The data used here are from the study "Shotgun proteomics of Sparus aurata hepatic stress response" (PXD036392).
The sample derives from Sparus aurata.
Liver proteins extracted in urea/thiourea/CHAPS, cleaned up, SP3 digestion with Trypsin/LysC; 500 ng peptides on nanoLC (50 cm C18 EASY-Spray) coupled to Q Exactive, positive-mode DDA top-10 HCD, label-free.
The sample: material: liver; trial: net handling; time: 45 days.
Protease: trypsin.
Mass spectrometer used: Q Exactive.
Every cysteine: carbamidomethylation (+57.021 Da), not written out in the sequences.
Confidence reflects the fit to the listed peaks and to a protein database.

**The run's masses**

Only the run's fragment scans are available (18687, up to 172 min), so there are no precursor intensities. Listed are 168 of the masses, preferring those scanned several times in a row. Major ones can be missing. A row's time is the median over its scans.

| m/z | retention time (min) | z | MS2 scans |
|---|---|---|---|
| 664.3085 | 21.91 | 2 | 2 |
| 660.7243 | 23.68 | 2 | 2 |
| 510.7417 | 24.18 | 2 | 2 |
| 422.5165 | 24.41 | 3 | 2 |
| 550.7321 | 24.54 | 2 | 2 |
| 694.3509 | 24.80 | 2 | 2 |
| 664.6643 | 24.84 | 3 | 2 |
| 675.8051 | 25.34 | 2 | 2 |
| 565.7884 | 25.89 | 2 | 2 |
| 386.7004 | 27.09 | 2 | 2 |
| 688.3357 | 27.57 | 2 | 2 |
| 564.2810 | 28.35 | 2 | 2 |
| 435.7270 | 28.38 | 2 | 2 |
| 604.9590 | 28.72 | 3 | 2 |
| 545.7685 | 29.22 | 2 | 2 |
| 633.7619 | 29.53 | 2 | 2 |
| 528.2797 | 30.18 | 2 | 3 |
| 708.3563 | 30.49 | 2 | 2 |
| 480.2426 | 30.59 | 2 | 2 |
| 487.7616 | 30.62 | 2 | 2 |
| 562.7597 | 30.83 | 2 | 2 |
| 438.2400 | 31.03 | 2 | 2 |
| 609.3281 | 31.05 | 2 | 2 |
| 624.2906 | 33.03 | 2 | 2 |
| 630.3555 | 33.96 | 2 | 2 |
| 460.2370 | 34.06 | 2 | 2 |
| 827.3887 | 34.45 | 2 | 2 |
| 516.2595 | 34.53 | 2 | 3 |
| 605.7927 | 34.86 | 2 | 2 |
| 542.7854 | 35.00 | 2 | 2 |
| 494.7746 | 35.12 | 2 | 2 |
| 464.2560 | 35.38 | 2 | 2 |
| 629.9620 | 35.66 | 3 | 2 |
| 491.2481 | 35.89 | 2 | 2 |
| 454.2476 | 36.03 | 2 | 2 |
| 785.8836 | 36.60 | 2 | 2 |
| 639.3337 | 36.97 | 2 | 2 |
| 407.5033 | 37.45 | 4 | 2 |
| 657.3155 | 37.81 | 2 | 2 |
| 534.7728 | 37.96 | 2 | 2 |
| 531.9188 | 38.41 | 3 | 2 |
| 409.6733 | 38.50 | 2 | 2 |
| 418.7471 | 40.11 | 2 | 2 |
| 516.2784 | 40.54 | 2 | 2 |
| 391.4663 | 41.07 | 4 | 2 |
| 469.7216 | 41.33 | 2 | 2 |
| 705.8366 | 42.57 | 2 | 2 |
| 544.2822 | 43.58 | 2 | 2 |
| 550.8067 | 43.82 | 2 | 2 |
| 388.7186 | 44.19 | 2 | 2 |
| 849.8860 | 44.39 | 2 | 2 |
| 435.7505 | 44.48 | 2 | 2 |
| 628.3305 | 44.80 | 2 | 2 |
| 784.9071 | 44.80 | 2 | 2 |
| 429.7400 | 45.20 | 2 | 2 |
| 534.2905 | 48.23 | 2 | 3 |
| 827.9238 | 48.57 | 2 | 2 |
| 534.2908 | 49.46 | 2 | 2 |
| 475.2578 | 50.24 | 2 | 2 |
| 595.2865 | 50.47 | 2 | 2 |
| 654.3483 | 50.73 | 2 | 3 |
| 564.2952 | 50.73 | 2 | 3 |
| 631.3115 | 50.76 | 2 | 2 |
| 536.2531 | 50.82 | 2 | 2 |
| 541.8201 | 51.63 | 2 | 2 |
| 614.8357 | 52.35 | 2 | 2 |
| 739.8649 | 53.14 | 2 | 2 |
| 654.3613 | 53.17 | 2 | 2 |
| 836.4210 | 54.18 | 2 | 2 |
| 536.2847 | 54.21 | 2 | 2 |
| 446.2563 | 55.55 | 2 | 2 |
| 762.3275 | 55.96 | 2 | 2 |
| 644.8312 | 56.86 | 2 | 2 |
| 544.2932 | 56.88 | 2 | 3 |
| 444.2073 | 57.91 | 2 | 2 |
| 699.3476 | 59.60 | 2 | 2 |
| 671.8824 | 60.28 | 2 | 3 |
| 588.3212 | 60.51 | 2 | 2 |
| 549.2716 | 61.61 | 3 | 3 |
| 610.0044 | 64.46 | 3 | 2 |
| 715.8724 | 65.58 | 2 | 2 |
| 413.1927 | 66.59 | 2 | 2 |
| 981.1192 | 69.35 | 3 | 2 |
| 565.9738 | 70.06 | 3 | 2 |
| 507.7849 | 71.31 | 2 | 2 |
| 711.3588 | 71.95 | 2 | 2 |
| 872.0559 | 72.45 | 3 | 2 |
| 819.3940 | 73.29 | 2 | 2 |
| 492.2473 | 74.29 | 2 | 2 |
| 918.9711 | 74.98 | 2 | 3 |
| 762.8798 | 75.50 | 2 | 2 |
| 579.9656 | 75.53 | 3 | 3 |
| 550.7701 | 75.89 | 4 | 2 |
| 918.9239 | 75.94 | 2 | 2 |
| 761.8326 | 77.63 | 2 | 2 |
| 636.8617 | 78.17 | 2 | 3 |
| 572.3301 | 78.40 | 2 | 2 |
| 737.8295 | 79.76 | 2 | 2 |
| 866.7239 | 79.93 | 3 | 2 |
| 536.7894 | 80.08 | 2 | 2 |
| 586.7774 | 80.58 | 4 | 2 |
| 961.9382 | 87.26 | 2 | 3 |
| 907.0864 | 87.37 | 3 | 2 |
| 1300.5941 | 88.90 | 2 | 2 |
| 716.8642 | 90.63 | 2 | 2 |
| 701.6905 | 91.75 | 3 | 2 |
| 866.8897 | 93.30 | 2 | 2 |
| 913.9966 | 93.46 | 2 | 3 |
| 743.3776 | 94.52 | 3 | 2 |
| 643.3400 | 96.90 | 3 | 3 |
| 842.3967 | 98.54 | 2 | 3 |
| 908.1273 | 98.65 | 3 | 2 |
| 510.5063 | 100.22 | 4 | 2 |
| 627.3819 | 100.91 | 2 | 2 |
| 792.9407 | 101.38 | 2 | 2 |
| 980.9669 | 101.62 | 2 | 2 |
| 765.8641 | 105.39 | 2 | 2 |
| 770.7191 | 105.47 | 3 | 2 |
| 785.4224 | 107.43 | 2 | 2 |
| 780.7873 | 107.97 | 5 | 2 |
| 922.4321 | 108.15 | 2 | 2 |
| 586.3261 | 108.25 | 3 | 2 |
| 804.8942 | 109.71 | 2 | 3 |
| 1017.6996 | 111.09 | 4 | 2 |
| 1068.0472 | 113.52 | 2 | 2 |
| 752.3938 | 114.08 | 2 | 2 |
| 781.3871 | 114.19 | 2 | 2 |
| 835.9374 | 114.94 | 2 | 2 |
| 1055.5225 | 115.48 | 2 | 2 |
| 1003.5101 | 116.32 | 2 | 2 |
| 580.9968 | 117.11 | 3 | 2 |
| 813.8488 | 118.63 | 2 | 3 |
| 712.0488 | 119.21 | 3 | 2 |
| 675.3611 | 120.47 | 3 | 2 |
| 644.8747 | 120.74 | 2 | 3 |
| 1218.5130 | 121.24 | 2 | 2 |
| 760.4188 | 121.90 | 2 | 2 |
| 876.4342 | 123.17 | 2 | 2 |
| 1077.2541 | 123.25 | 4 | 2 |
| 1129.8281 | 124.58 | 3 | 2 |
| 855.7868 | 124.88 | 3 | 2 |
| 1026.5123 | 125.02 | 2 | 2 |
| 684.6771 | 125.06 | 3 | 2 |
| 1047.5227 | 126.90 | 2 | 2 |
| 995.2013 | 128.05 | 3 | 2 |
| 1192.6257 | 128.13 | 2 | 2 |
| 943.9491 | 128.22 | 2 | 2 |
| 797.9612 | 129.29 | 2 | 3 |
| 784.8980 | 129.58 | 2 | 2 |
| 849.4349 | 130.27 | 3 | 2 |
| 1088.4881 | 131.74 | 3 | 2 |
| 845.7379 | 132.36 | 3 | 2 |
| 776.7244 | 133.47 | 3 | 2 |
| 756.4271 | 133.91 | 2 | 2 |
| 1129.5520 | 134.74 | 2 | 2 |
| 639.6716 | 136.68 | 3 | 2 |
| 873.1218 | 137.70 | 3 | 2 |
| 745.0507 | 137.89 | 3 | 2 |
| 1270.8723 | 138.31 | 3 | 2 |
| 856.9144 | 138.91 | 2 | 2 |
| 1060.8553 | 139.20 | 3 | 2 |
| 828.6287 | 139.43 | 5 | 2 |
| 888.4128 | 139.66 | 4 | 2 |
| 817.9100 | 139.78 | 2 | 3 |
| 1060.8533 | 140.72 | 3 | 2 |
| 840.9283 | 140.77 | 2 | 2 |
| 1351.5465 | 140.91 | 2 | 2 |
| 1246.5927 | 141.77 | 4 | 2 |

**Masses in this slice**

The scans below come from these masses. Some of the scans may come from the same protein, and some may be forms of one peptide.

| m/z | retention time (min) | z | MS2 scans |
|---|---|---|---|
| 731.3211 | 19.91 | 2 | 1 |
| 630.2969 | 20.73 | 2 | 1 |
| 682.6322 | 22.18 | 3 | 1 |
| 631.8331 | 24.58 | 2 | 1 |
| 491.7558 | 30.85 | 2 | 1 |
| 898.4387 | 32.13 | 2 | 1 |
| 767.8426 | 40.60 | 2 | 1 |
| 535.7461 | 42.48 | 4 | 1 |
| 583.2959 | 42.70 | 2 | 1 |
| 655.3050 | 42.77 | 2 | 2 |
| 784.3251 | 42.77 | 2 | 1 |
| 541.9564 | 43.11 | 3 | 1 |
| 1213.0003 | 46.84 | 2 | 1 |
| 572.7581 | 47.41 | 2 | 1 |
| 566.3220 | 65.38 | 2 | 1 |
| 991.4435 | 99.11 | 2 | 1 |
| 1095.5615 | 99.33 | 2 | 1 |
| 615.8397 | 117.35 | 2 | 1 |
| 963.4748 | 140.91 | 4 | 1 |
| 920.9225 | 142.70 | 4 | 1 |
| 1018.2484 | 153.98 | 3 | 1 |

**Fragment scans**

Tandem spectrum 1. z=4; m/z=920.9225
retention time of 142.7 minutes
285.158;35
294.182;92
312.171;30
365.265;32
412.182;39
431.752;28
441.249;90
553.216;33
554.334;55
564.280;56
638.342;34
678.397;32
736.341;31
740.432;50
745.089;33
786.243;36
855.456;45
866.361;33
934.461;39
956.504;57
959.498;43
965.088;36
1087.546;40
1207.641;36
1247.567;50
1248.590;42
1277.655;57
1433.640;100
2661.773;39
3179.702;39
Peptide candidates:
* GIQDDFPGVPTHLDAAVECPQGECMTDSVLFFK (high)
Protein: Hemopexin (hpxb, A0A671UBA2)
Peaks accounted for: y2 (294.182), internal PQGE (412.182), y3 (441.249), y4 (554.334), internal PTHLD (564.280), y6 (740.432), y7 (855.456), y8 (956.504), y9 (1087.546), y10 (1247.567), y12 (1433.640)

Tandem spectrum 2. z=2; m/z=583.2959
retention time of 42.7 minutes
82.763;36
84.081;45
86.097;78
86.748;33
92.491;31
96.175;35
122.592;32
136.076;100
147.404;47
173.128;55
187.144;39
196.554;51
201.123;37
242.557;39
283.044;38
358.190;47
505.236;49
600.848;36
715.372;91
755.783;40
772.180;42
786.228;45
Peptide candidates:
* VTYSPIGTDGR (high)
Protein: Fibronectin (FN1, A0A671XPU4)
Peaks accounted for: immonium L/I (86.097), immonium Y (136.076), a2 (173.128), b2 (201.123), y7²⁺ (358.190), y5 (505.236), y7 (715.372)

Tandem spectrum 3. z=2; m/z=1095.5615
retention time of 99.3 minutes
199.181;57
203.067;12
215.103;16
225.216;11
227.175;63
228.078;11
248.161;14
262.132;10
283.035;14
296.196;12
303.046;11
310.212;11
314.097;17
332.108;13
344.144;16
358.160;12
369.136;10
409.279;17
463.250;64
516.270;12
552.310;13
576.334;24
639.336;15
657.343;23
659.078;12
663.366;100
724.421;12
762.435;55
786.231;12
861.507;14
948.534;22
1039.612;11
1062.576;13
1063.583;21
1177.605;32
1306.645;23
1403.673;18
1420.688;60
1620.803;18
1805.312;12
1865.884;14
Peptide candidates:
* LIVDESINEDNSVVSLSQTK (very high)
Protein: Transitional endoplasmic reticulum ATPase (VCP, A0A671VWG5)
Peaks accounted for: a2 (199.181), internal VD (215.103), b2 (227.175), y2 (248.161), internal DES-H2O (314.097), internal DES (332.108), internal VDE (344.144), y4 (463.250), y5 (576.334), b6-H2O (639.336), b6 (657.343), y6 (663.366), y7 (762.435), y8 (861.507), y9 (948.534), y10 (1062.576), y11 (1177.605), y12 (1306.645), y13-NH3 (1403.673), y13 (1420.688), y15 (1620.803)

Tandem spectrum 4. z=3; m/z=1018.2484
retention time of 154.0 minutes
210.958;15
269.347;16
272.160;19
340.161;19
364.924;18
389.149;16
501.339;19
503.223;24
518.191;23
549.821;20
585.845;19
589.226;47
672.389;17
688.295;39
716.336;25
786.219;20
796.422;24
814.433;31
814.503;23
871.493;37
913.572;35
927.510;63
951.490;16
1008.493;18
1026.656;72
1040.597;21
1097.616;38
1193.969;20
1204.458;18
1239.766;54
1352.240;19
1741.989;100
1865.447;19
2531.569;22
Peptide candidates:
* LPGTATTATLIGLTPGANYNVIVEALLGALK (high)
Protein: Fibronectin (FN1, A0A671XPU4)
Peaks accounted for: internal GLT (272.160), internal PGAN (340.161), y5 (501.339), internal PGANY (503.223), b9-H2O (796.422), b9 (814.433), y8 (814.503), y17²⁺ (871.493), y9 (913.572), b10 (927.510), y10 (1026.656), b11 (1040.597), b12 (1097.616), y12 (1239.766), y17 (1741.989)

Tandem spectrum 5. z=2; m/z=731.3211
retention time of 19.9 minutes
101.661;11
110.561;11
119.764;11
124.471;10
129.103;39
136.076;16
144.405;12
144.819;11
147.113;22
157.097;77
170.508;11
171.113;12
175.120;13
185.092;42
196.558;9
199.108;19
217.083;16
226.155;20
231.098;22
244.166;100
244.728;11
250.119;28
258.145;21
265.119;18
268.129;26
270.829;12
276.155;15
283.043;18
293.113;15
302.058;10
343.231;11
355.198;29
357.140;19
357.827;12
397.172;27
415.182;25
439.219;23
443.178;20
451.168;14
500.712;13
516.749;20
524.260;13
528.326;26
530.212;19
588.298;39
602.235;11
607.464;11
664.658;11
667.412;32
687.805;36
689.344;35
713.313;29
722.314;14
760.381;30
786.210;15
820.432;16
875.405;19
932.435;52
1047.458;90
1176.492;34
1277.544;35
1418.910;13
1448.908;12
Peptide candidates:
* SPTEDGDATSQEPK (very high)
Protein: AP-3 complex subunit delta-1 (AP3D1, A0A671VKA3)
Peaks accounted for: y1-H2O (129.103), y1 (147.113), a2 (157.097), internal PT-CO (171.113), b2 (185.092), internal PT (199.108), y2-H2O (226.155), internal TE (231.098), y2 (244.166), a3 (258.145), b3-H2O (268.129), y3-H2O (355.198), b4-H2O (397.172), b4 (415.182), internal PTED (443.178), b5 (530.212), y5 (588.298), y13²⁺ (687.805), y6 (689.344), parent-H2O²⁺ (722.314), y7 (760.381), y8 (875.405), y9 (932.435), y10 (1047.458), y11 (1176.492), y12 (1277.544)

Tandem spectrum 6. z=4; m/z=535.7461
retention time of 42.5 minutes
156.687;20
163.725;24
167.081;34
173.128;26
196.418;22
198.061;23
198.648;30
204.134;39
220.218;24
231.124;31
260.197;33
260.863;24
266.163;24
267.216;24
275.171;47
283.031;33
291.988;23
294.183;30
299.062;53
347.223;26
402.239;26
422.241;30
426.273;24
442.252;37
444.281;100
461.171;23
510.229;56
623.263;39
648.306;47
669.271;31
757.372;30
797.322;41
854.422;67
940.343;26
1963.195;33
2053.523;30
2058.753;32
Peptide candidates: no reliable match

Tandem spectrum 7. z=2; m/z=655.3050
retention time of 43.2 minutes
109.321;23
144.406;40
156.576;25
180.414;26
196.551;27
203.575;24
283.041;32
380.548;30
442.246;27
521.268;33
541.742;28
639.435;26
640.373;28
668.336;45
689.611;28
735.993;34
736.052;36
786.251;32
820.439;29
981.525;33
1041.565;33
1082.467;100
Peptide candidates:
* INPSDDFTTGSR (high)
Protein: Phenazine biosynthesis like protein domain containing (PBLD, A0A671YQH4)
Peaks accounted for: y5 (521.268), y10²⁺ (541.742), y6 (668.336), y10 (1082.467)

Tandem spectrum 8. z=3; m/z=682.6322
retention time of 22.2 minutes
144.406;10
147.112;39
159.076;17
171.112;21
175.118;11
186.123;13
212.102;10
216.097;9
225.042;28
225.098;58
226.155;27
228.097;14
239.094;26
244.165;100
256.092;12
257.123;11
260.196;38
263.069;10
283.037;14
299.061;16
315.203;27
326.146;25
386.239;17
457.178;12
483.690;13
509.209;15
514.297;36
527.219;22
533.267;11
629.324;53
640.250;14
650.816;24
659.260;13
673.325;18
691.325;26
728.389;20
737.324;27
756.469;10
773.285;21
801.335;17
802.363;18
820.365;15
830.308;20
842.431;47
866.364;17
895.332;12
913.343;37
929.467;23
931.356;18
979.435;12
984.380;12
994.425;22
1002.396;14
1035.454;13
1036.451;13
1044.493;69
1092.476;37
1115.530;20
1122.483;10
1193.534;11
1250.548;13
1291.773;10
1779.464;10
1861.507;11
Peptide candidates:
* SHTGGSMDGTAN[+0.9840]SNVDQAAPK (very high)
Protein: N-myc downstream regulated 1a (NDRG1, A0A671YEM3)
Peaks accounted for: y1 (147.112), internal TG (159.076), internal TGG (216.097), b2 (225.098), y2-H2O (226.155), y2 (244.165), y3 (315.203), b3 (326.146), y4 (386.239), b10-H2O²⁺ (457.178), b6-H2O (509.209), y5 (514.297), b6 (527.219), y6 (629.324), b7-H2O (640.250), y7 (728.389), b8 (773.285), b9 (830.308), y8 (842.431), b10-H2O (913.343), y9 (929.467), b10 (931.356), b11-H2O (984.380), b11 (1002.396), y10 (1044.493), y11 (1115.530)

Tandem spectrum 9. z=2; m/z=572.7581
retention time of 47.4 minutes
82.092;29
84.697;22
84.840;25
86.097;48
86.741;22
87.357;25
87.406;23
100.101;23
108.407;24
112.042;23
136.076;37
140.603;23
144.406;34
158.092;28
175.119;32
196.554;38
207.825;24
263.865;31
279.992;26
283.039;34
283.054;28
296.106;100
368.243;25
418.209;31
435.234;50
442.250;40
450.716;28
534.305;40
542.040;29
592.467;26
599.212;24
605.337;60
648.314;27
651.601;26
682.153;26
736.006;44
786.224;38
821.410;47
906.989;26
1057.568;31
Peptide candidates:
* CYTDAVPYR (very high)
Protein: 7-dehydrocholesterol reductase (DHCR7, A0A671TZ88)
Peaks accounted for: immonium Y (136.076), y1-NH3 (158.092), y1 (175.119), a2 (296.106), y3-NH3 (418.209), y3 (435.234), y4 (534.305), y5 (605.337), y7 (821.410)

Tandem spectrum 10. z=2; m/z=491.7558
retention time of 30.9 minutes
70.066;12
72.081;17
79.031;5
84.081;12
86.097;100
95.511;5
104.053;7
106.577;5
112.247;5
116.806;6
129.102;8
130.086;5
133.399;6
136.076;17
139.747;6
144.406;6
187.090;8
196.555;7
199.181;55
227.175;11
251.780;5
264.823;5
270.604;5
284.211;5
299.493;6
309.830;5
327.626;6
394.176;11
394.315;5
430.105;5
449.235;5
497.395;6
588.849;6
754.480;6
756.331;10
Peptide candidates:
* LLAYQCSK (high)
Protein: Phenazine biosynthesis like protein domain containing (PBLD, A0A671YQH4)
Peaks accounted for: immonium K-NH3 (84.081), immonium L/I (86.097), y1-H2O (129.102), y1-NH3 (130.086), immonium Y (136.076), a2 (199.181), b2 (227.175), y3 (394.176), y6 (756.331)

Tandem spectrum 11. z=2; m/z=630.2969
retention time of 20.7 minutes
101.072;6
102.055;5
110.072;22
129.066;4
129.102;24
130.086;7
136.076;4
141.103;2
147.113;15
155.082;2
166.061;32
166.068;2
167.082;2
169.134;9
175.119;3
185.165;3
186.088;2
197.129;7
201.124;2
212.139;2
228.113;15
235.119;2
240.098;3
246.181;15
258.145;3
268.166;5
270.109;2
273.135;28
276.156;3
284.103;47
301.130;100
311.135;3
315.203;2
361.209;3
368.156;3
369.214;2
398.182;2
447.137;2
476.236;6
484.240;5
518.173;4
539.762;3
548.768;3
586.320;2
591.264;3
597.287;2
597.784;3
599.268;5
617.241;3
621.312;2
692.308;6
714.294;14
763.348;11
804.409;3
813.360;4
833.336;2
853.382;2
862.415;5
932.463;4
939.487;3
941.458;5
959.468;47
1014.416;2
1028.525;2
Peptide candidates:
* YHPVATDDDVK (very high)
Protein: Fibronectin (FN1, A0A671XPU4)
Peaks accounted for: immonium H (110.072), y1-H2O (129.102), y1-NH3 (130.086), immonium Y (136.076), y1 (147.113), internal PV-CO (169.134), internal PV (197.129), internal HP (235.119), y2 (246.181), internal PVA (268.166), a2 (273.135), b2 (301.130), y3 (361.209), internal PVAT (369.214), b3 (398.182), internal TDDD (447.137), y4 (476.236), internal PVATD (484.240), y10-H2O²⁺ (539.762), y10²⁺ (548.768), y5 (591.264), internal PVATDD (599.268), y6 (692.308), y7 (763.348), y8 (862.415), y9-H2O (941.458), y9 (959.468), b9 (1014.416)

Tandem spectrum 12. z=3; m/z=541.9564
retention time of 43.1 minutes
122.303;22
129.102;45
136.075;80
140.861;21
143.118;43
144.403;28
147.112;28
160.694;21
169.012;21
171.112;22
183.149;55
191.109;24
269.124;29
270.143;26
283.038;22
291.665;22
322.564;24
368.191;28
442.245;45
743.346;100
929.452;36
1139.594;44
Peptide candidates:
* VANTVPLSVPHCTTK (high)
Protein: Cytochrome P450 2F2-like (LOC115585903, A0A671VJE1)
Peaks accounted for: y1-H2O (129.102), a2 (143.118), y1 (147.112), b2 (171.112), b4-H2O (368.191), y6 (743.346), y8 (929.452)

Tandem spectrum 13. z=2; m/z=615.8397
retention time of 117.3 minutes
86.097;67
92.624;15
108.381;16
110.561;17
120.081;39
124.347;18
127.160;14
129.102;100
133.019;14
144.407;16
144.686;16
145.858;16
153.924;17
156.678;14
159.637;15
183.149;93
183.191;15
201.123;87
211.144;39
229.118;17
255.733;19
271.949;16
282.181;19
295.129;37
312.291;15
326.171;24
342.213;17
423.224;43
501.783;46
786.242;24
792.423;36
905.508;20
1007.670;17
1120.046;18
Peptide candidates:
* DLPLAQGIKFE (very high)
Protein: aldehyde dehydrogenase (NAD(+)) (ALDH7A1, A0A671URL5)
Peaks accounted for: immonium L/I (86.097), immonium F (120.081), internal LP-CO (183.149), a2 (201.123), internal LP (211.144), b2 (229.118), internal PLA (282.181), y2 (295.129), b3 (326.171), y3 (423.224), y9²⁺ (501.783), y7 (792.423), y8 (905.508)

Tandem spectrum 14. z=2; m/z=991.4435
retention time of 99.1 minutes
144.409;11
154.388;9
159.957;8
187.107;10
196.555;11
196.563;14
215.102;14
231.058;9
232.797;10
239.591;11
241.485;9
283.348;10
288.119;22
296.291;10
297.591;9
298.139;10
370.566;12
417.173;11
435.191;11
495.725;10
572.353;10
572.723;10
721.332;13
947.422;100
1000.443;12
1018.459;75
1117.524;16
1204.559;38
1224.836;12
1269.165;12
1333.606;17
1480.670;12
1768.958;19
Peptide candidates:
* DVTADFESVAPECTDAVR (high)
Protein: Dipeptidyl peptidase 2 (DPP7, A0A671WS71)
Peaks accounted for: a2 (187.107), b2 (215.102), internal TAD (288.119), b3-H2O (298.139), y6 (721.332), y8 (947.422), y9-H2O (1000.443), y9 (1018.459), y10 (1117.524), y11 (1204.559), y12 (1333.606), y13 (1480.670)

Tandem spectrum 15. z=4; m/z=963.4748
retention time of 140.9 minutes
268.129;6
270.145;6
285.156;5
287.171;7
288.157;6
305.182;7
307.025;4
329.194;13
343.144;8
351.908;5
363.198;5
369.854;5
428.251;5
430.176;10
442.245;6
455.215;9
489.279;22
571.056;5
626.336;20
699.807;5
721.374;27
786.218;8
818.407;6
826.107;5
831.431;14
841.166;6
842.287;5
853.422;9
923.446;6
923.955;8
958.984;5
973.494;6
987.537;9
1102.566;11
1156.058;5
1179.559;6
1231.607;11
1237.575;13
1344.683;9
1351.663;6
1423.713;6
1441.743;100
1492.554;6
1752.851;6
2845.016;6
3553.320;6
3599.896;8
Peptide candidates:
* SLSCPSTGISEEELGHIGNIAASVPLEDFTIHGGLSR (high)
Protein: 2-oxoglutarate dehydrogenase complex component E1 (ogdh, A0A671YPJ8)
Peaks accounted for: b3-H2O (270.145), internal IGN (285.156), b3 (288.157), b4-H2O (430.176), internal PLED (455.215), y5 (489.279), y6 (626.336), y13²⁺ (721.374), parent-H2O⁴⁺ (958.984), y9 (987.537), y10 (1102.566), b23²⁺ (1156.058), y11 (1231.607), y12 (1344.683), y13 (1441.743)

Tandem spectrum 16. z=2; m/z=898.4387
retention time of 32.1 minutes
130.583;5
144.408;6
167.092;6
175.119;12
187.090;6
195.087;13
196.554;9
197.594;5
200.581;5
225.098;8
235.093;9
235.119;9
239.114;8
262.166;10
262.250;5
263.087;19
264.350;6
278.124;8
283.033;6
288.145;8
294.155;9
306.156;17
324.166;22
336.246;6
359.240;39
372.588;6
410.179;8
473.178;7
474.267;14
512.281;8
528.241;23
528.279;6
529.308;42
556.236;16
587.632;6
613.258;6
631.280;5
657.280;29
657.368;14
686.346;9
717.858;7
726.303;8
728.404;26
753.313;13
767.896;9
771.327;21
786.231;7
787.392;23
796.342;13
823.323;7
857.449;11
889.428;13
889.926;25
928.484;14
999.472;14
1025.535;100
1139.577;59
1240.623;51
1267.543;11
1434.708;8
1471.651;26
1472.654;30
Peptide candidates:
* MMVGHTNPAEAQPGTVR (high)
Protein: Nucleoside diphosphate kinase (NME4, A0A671W9T0)
Peaks accounted for: internal GH-CO (167.092), y1 (175.119), internal GH (195.087), a2 (235.093), internal HT (239.114), b2 (263.087), internal VGH (294.155), internal GHTN (410.179), y5-NH3 (512.281), a5 (528.241), y5 (529.308), b5 (556.236), b6 (657.280), y6 (657.368), y14²⁺ (717.858), y7 (728.404), b7-H2O (753.313), b7 (771.327), y8 (857.449), parent-H2O²⁺ (889.428), parent-NH3²⁺ (889.926), y9 (928.484), y10 (1025.535), y11 (1139.577), y12 (1240.623), b12 (1267.543), y14 (1434.708)

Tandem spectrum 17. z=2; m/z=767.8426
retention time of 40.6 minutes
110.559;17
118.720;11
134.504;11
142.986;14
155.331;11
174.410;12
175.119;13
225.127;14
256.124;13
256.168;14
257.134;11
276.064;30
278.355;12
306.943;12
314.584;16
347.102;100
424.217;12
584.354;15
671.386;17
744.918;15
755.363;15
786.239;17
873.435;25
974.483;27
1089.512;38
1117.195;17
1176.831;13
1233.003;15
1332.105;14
Peptide candidates:
* CDAVDTSDSPQALR (very high)
Protein: Elongation of very long chain fatty acids protein 1 (ELOVL1, A0A671V0V5)
Peaks accounted for: y1 (175.119), b2 (276.064), b3 (347.102), y5 (584.354), y6 (671.386), y8 (873.435), y9 (974.483), y10 (1089.512)

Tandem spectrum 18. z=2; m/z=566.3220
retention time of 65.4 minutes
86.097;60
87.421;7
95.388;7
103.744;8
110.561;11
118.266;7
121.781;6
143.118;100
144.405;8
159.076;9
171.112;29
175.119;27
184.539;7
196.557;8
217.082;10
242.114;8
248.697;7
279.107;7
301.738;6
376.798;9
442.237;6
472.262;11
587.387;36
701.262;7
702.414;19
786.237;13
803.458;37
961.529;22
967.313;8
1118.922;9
Peptide candidates:
* GLGTTDSVLIR (very high)
Protein: Annexin (ANXA4, A0A671WMU2)
Peaks accounted for: immonium L/I (86.097), a2 (143.118), internal GT (159.076), b2 (171.112), y1 (175.119), internal TD (217.082), y9-H2O²⁺ (472.262), y5 (587.387), y6 (702.414), y7 (803.458), y9 (961.529)

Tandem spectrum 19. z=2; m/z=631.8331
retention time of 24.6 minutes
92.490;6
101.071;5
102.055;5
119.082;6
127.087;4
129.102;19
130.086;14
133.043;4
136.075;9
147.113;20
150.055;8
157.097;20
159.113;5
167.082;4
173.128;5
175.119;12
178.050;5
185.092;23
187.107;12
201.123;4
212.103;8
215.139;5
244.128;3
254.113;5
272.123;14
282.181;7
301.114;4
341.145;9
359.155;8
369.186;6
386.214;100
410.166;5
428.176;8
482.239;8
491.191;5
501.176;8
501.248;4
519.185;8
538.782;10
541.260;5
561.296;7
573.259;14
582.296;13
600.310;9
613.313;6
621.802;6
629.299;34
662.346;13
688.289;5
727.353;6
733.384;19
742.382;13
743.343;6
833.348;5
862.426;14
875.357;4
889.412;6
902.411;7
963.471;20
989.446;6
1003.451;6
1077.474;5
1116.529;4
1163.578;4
Peptide candidates:
* VSLTEATEREK (very high)
Protein: Interferon-induced GTP-binding protein Mx (Mx1, D9I8B4)
Peaks accounted for: immonium E (102.055), y1-H2O (129.102), y1-NH3 (130.086), y1 (147.113), a2 (159.113), b2 (187.107), b3-H2O (282.181), y8²⁺ (482.239), y9²⁺ (538.782), y4 (561.296), y10²⁺ (582.296), y5 (662.346), y6 (733.384), y7 (862.426), y8 (963.471), y10 (1163.578)

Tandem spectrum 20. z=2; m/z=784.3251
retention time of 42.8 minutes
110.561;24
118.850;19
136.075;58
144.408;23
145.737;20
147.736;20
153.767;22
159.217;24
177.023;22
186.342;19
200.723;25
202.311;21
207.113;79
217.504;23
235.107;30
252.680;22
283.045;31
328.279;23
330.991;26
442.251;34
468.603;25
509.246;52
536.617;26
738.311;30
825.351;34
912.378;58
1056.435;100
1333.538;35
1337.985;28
Peptide candidates:
* SFGGYGSSSNN[+0.9840]GGYGR (high)
Protein: Heterogeneous nuclear ribonucleoprotein A1b (HNRNPA1L2, A0A671X7L2)
Peaks accounted for: immonium Y (136.075), a2 (207.113), b2 (235.107), y5 (509.246), y7 (738.311), y8 (825.351), y9 (912.378), y11 (1056.435), y14 (1333.538)

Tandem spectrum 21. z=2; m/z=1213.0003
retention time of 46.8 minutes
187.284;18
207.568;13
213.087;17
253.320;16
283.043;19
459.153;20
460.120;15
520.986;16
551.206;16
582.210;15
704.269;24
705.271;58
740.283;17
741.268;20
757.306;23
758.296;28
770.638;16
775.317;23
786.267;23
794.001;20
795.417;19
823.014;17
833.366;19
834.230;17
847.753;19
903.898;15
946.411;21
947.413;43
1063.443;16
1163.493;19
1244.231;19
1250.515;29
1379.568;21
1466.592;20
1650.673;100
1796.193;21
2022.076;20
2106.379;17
Peptide candidates:
* GTTENTGNPSSESTDNKPDMDLD (high)
Protein: Heat shock protein 4b (HSPA4, A0A671WZW0)
Peaks accounted for: internal PD (213.087), internal PDMD (459.153), y6 (705.271), b8-H2O (757.306), b8-NH3 (758.296), b8 (775.317), y7 (833.366), y8 (947.413), y10 (1163.493), y11 (1250.515), y12 (1379.568), y13 (1466.592), y15 (1650.673)

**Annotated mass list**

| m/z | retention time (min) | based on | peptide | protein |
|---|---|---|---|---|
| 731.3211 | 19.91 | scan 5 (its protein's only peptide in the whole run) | SPTEDGDATSQEPK | AP3D1 (rests on one peptide) |
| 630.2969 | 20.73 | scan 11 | YHPVATDDDVK | FN1 |
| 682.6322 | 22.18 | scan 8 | SHTGGSMDGTAN[+0.9840]SNVDQAAPK | NDRG1 |
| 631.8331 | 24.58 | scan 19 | VSLTEATEREK | Mx1 |
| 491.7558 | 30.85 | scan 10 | LLAYQCSK | PBLD |
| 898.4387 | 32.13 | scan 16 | MMVGHTNPAEAQPGTVR | NME4 |
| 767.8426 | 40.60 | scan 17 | CDAVDTSDSPQALR | ELOVL1 |
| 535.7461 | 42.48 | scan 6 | unknown | - |
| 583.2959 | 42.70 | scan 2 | VTYSPIGTDGR | FN1 |
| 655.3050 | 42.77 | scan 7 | INPSDDFTTGSR | PBLD |
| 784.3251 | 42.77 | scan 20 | SFGGYGSSSNN[+0.9840]GGYGR | HNRNPA1L2 |
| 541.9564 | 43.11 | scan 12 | VANTVPLSVPHCTTK | Cytochrome P450 2F2-like (A0A671VJE1) |
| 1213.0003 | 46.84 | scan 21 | GTTENTGNPSSESTDNKPDMDLD | HSPA4 |
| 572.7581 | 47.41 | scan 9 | CYTDAVPYR | DHCR7 |
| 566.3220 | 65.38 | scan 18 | GLGTTDSVLIR | ANXA4 |
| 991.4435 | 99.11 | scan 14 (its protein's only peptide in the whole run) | DVTADFESVAPECTDAVR | DPP7 (rests on one peptide) |
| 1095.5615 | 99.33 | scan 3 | LIVDESINEDNSVVSLSQTK | VCP |
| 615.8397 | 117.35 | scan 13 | DLPLAQGIKFE | ALDH7A1 |
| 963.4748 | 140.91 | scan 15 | SLSCPSTGISEEELGHIGNIAASVPLEDFTIHGGLSR | ogdh |
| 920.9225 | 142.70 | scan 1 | GIQDDFPGVPTHLDAAVECPQGECMTDSVLFFK | hpxb |
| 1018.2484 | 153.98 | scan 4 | LPGTATTATLIGLTPGANYNVIVEALLGALK | FN1 |

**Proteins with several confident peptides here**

- Scans 2, 4 and 11: 3 peptides of Fibronectin (FN1, A0A671XPU4). These scans cover residues 916-926, 1366-1376 and 2181-2211 of its 2413 residues.
- Scans 7 and 10: 2 peptides of Phenazine biosynthesis like protein domain containing (PBLD, A0A671YQH4). These scans cover residues 91-102 and 287-294 of its 325 residues.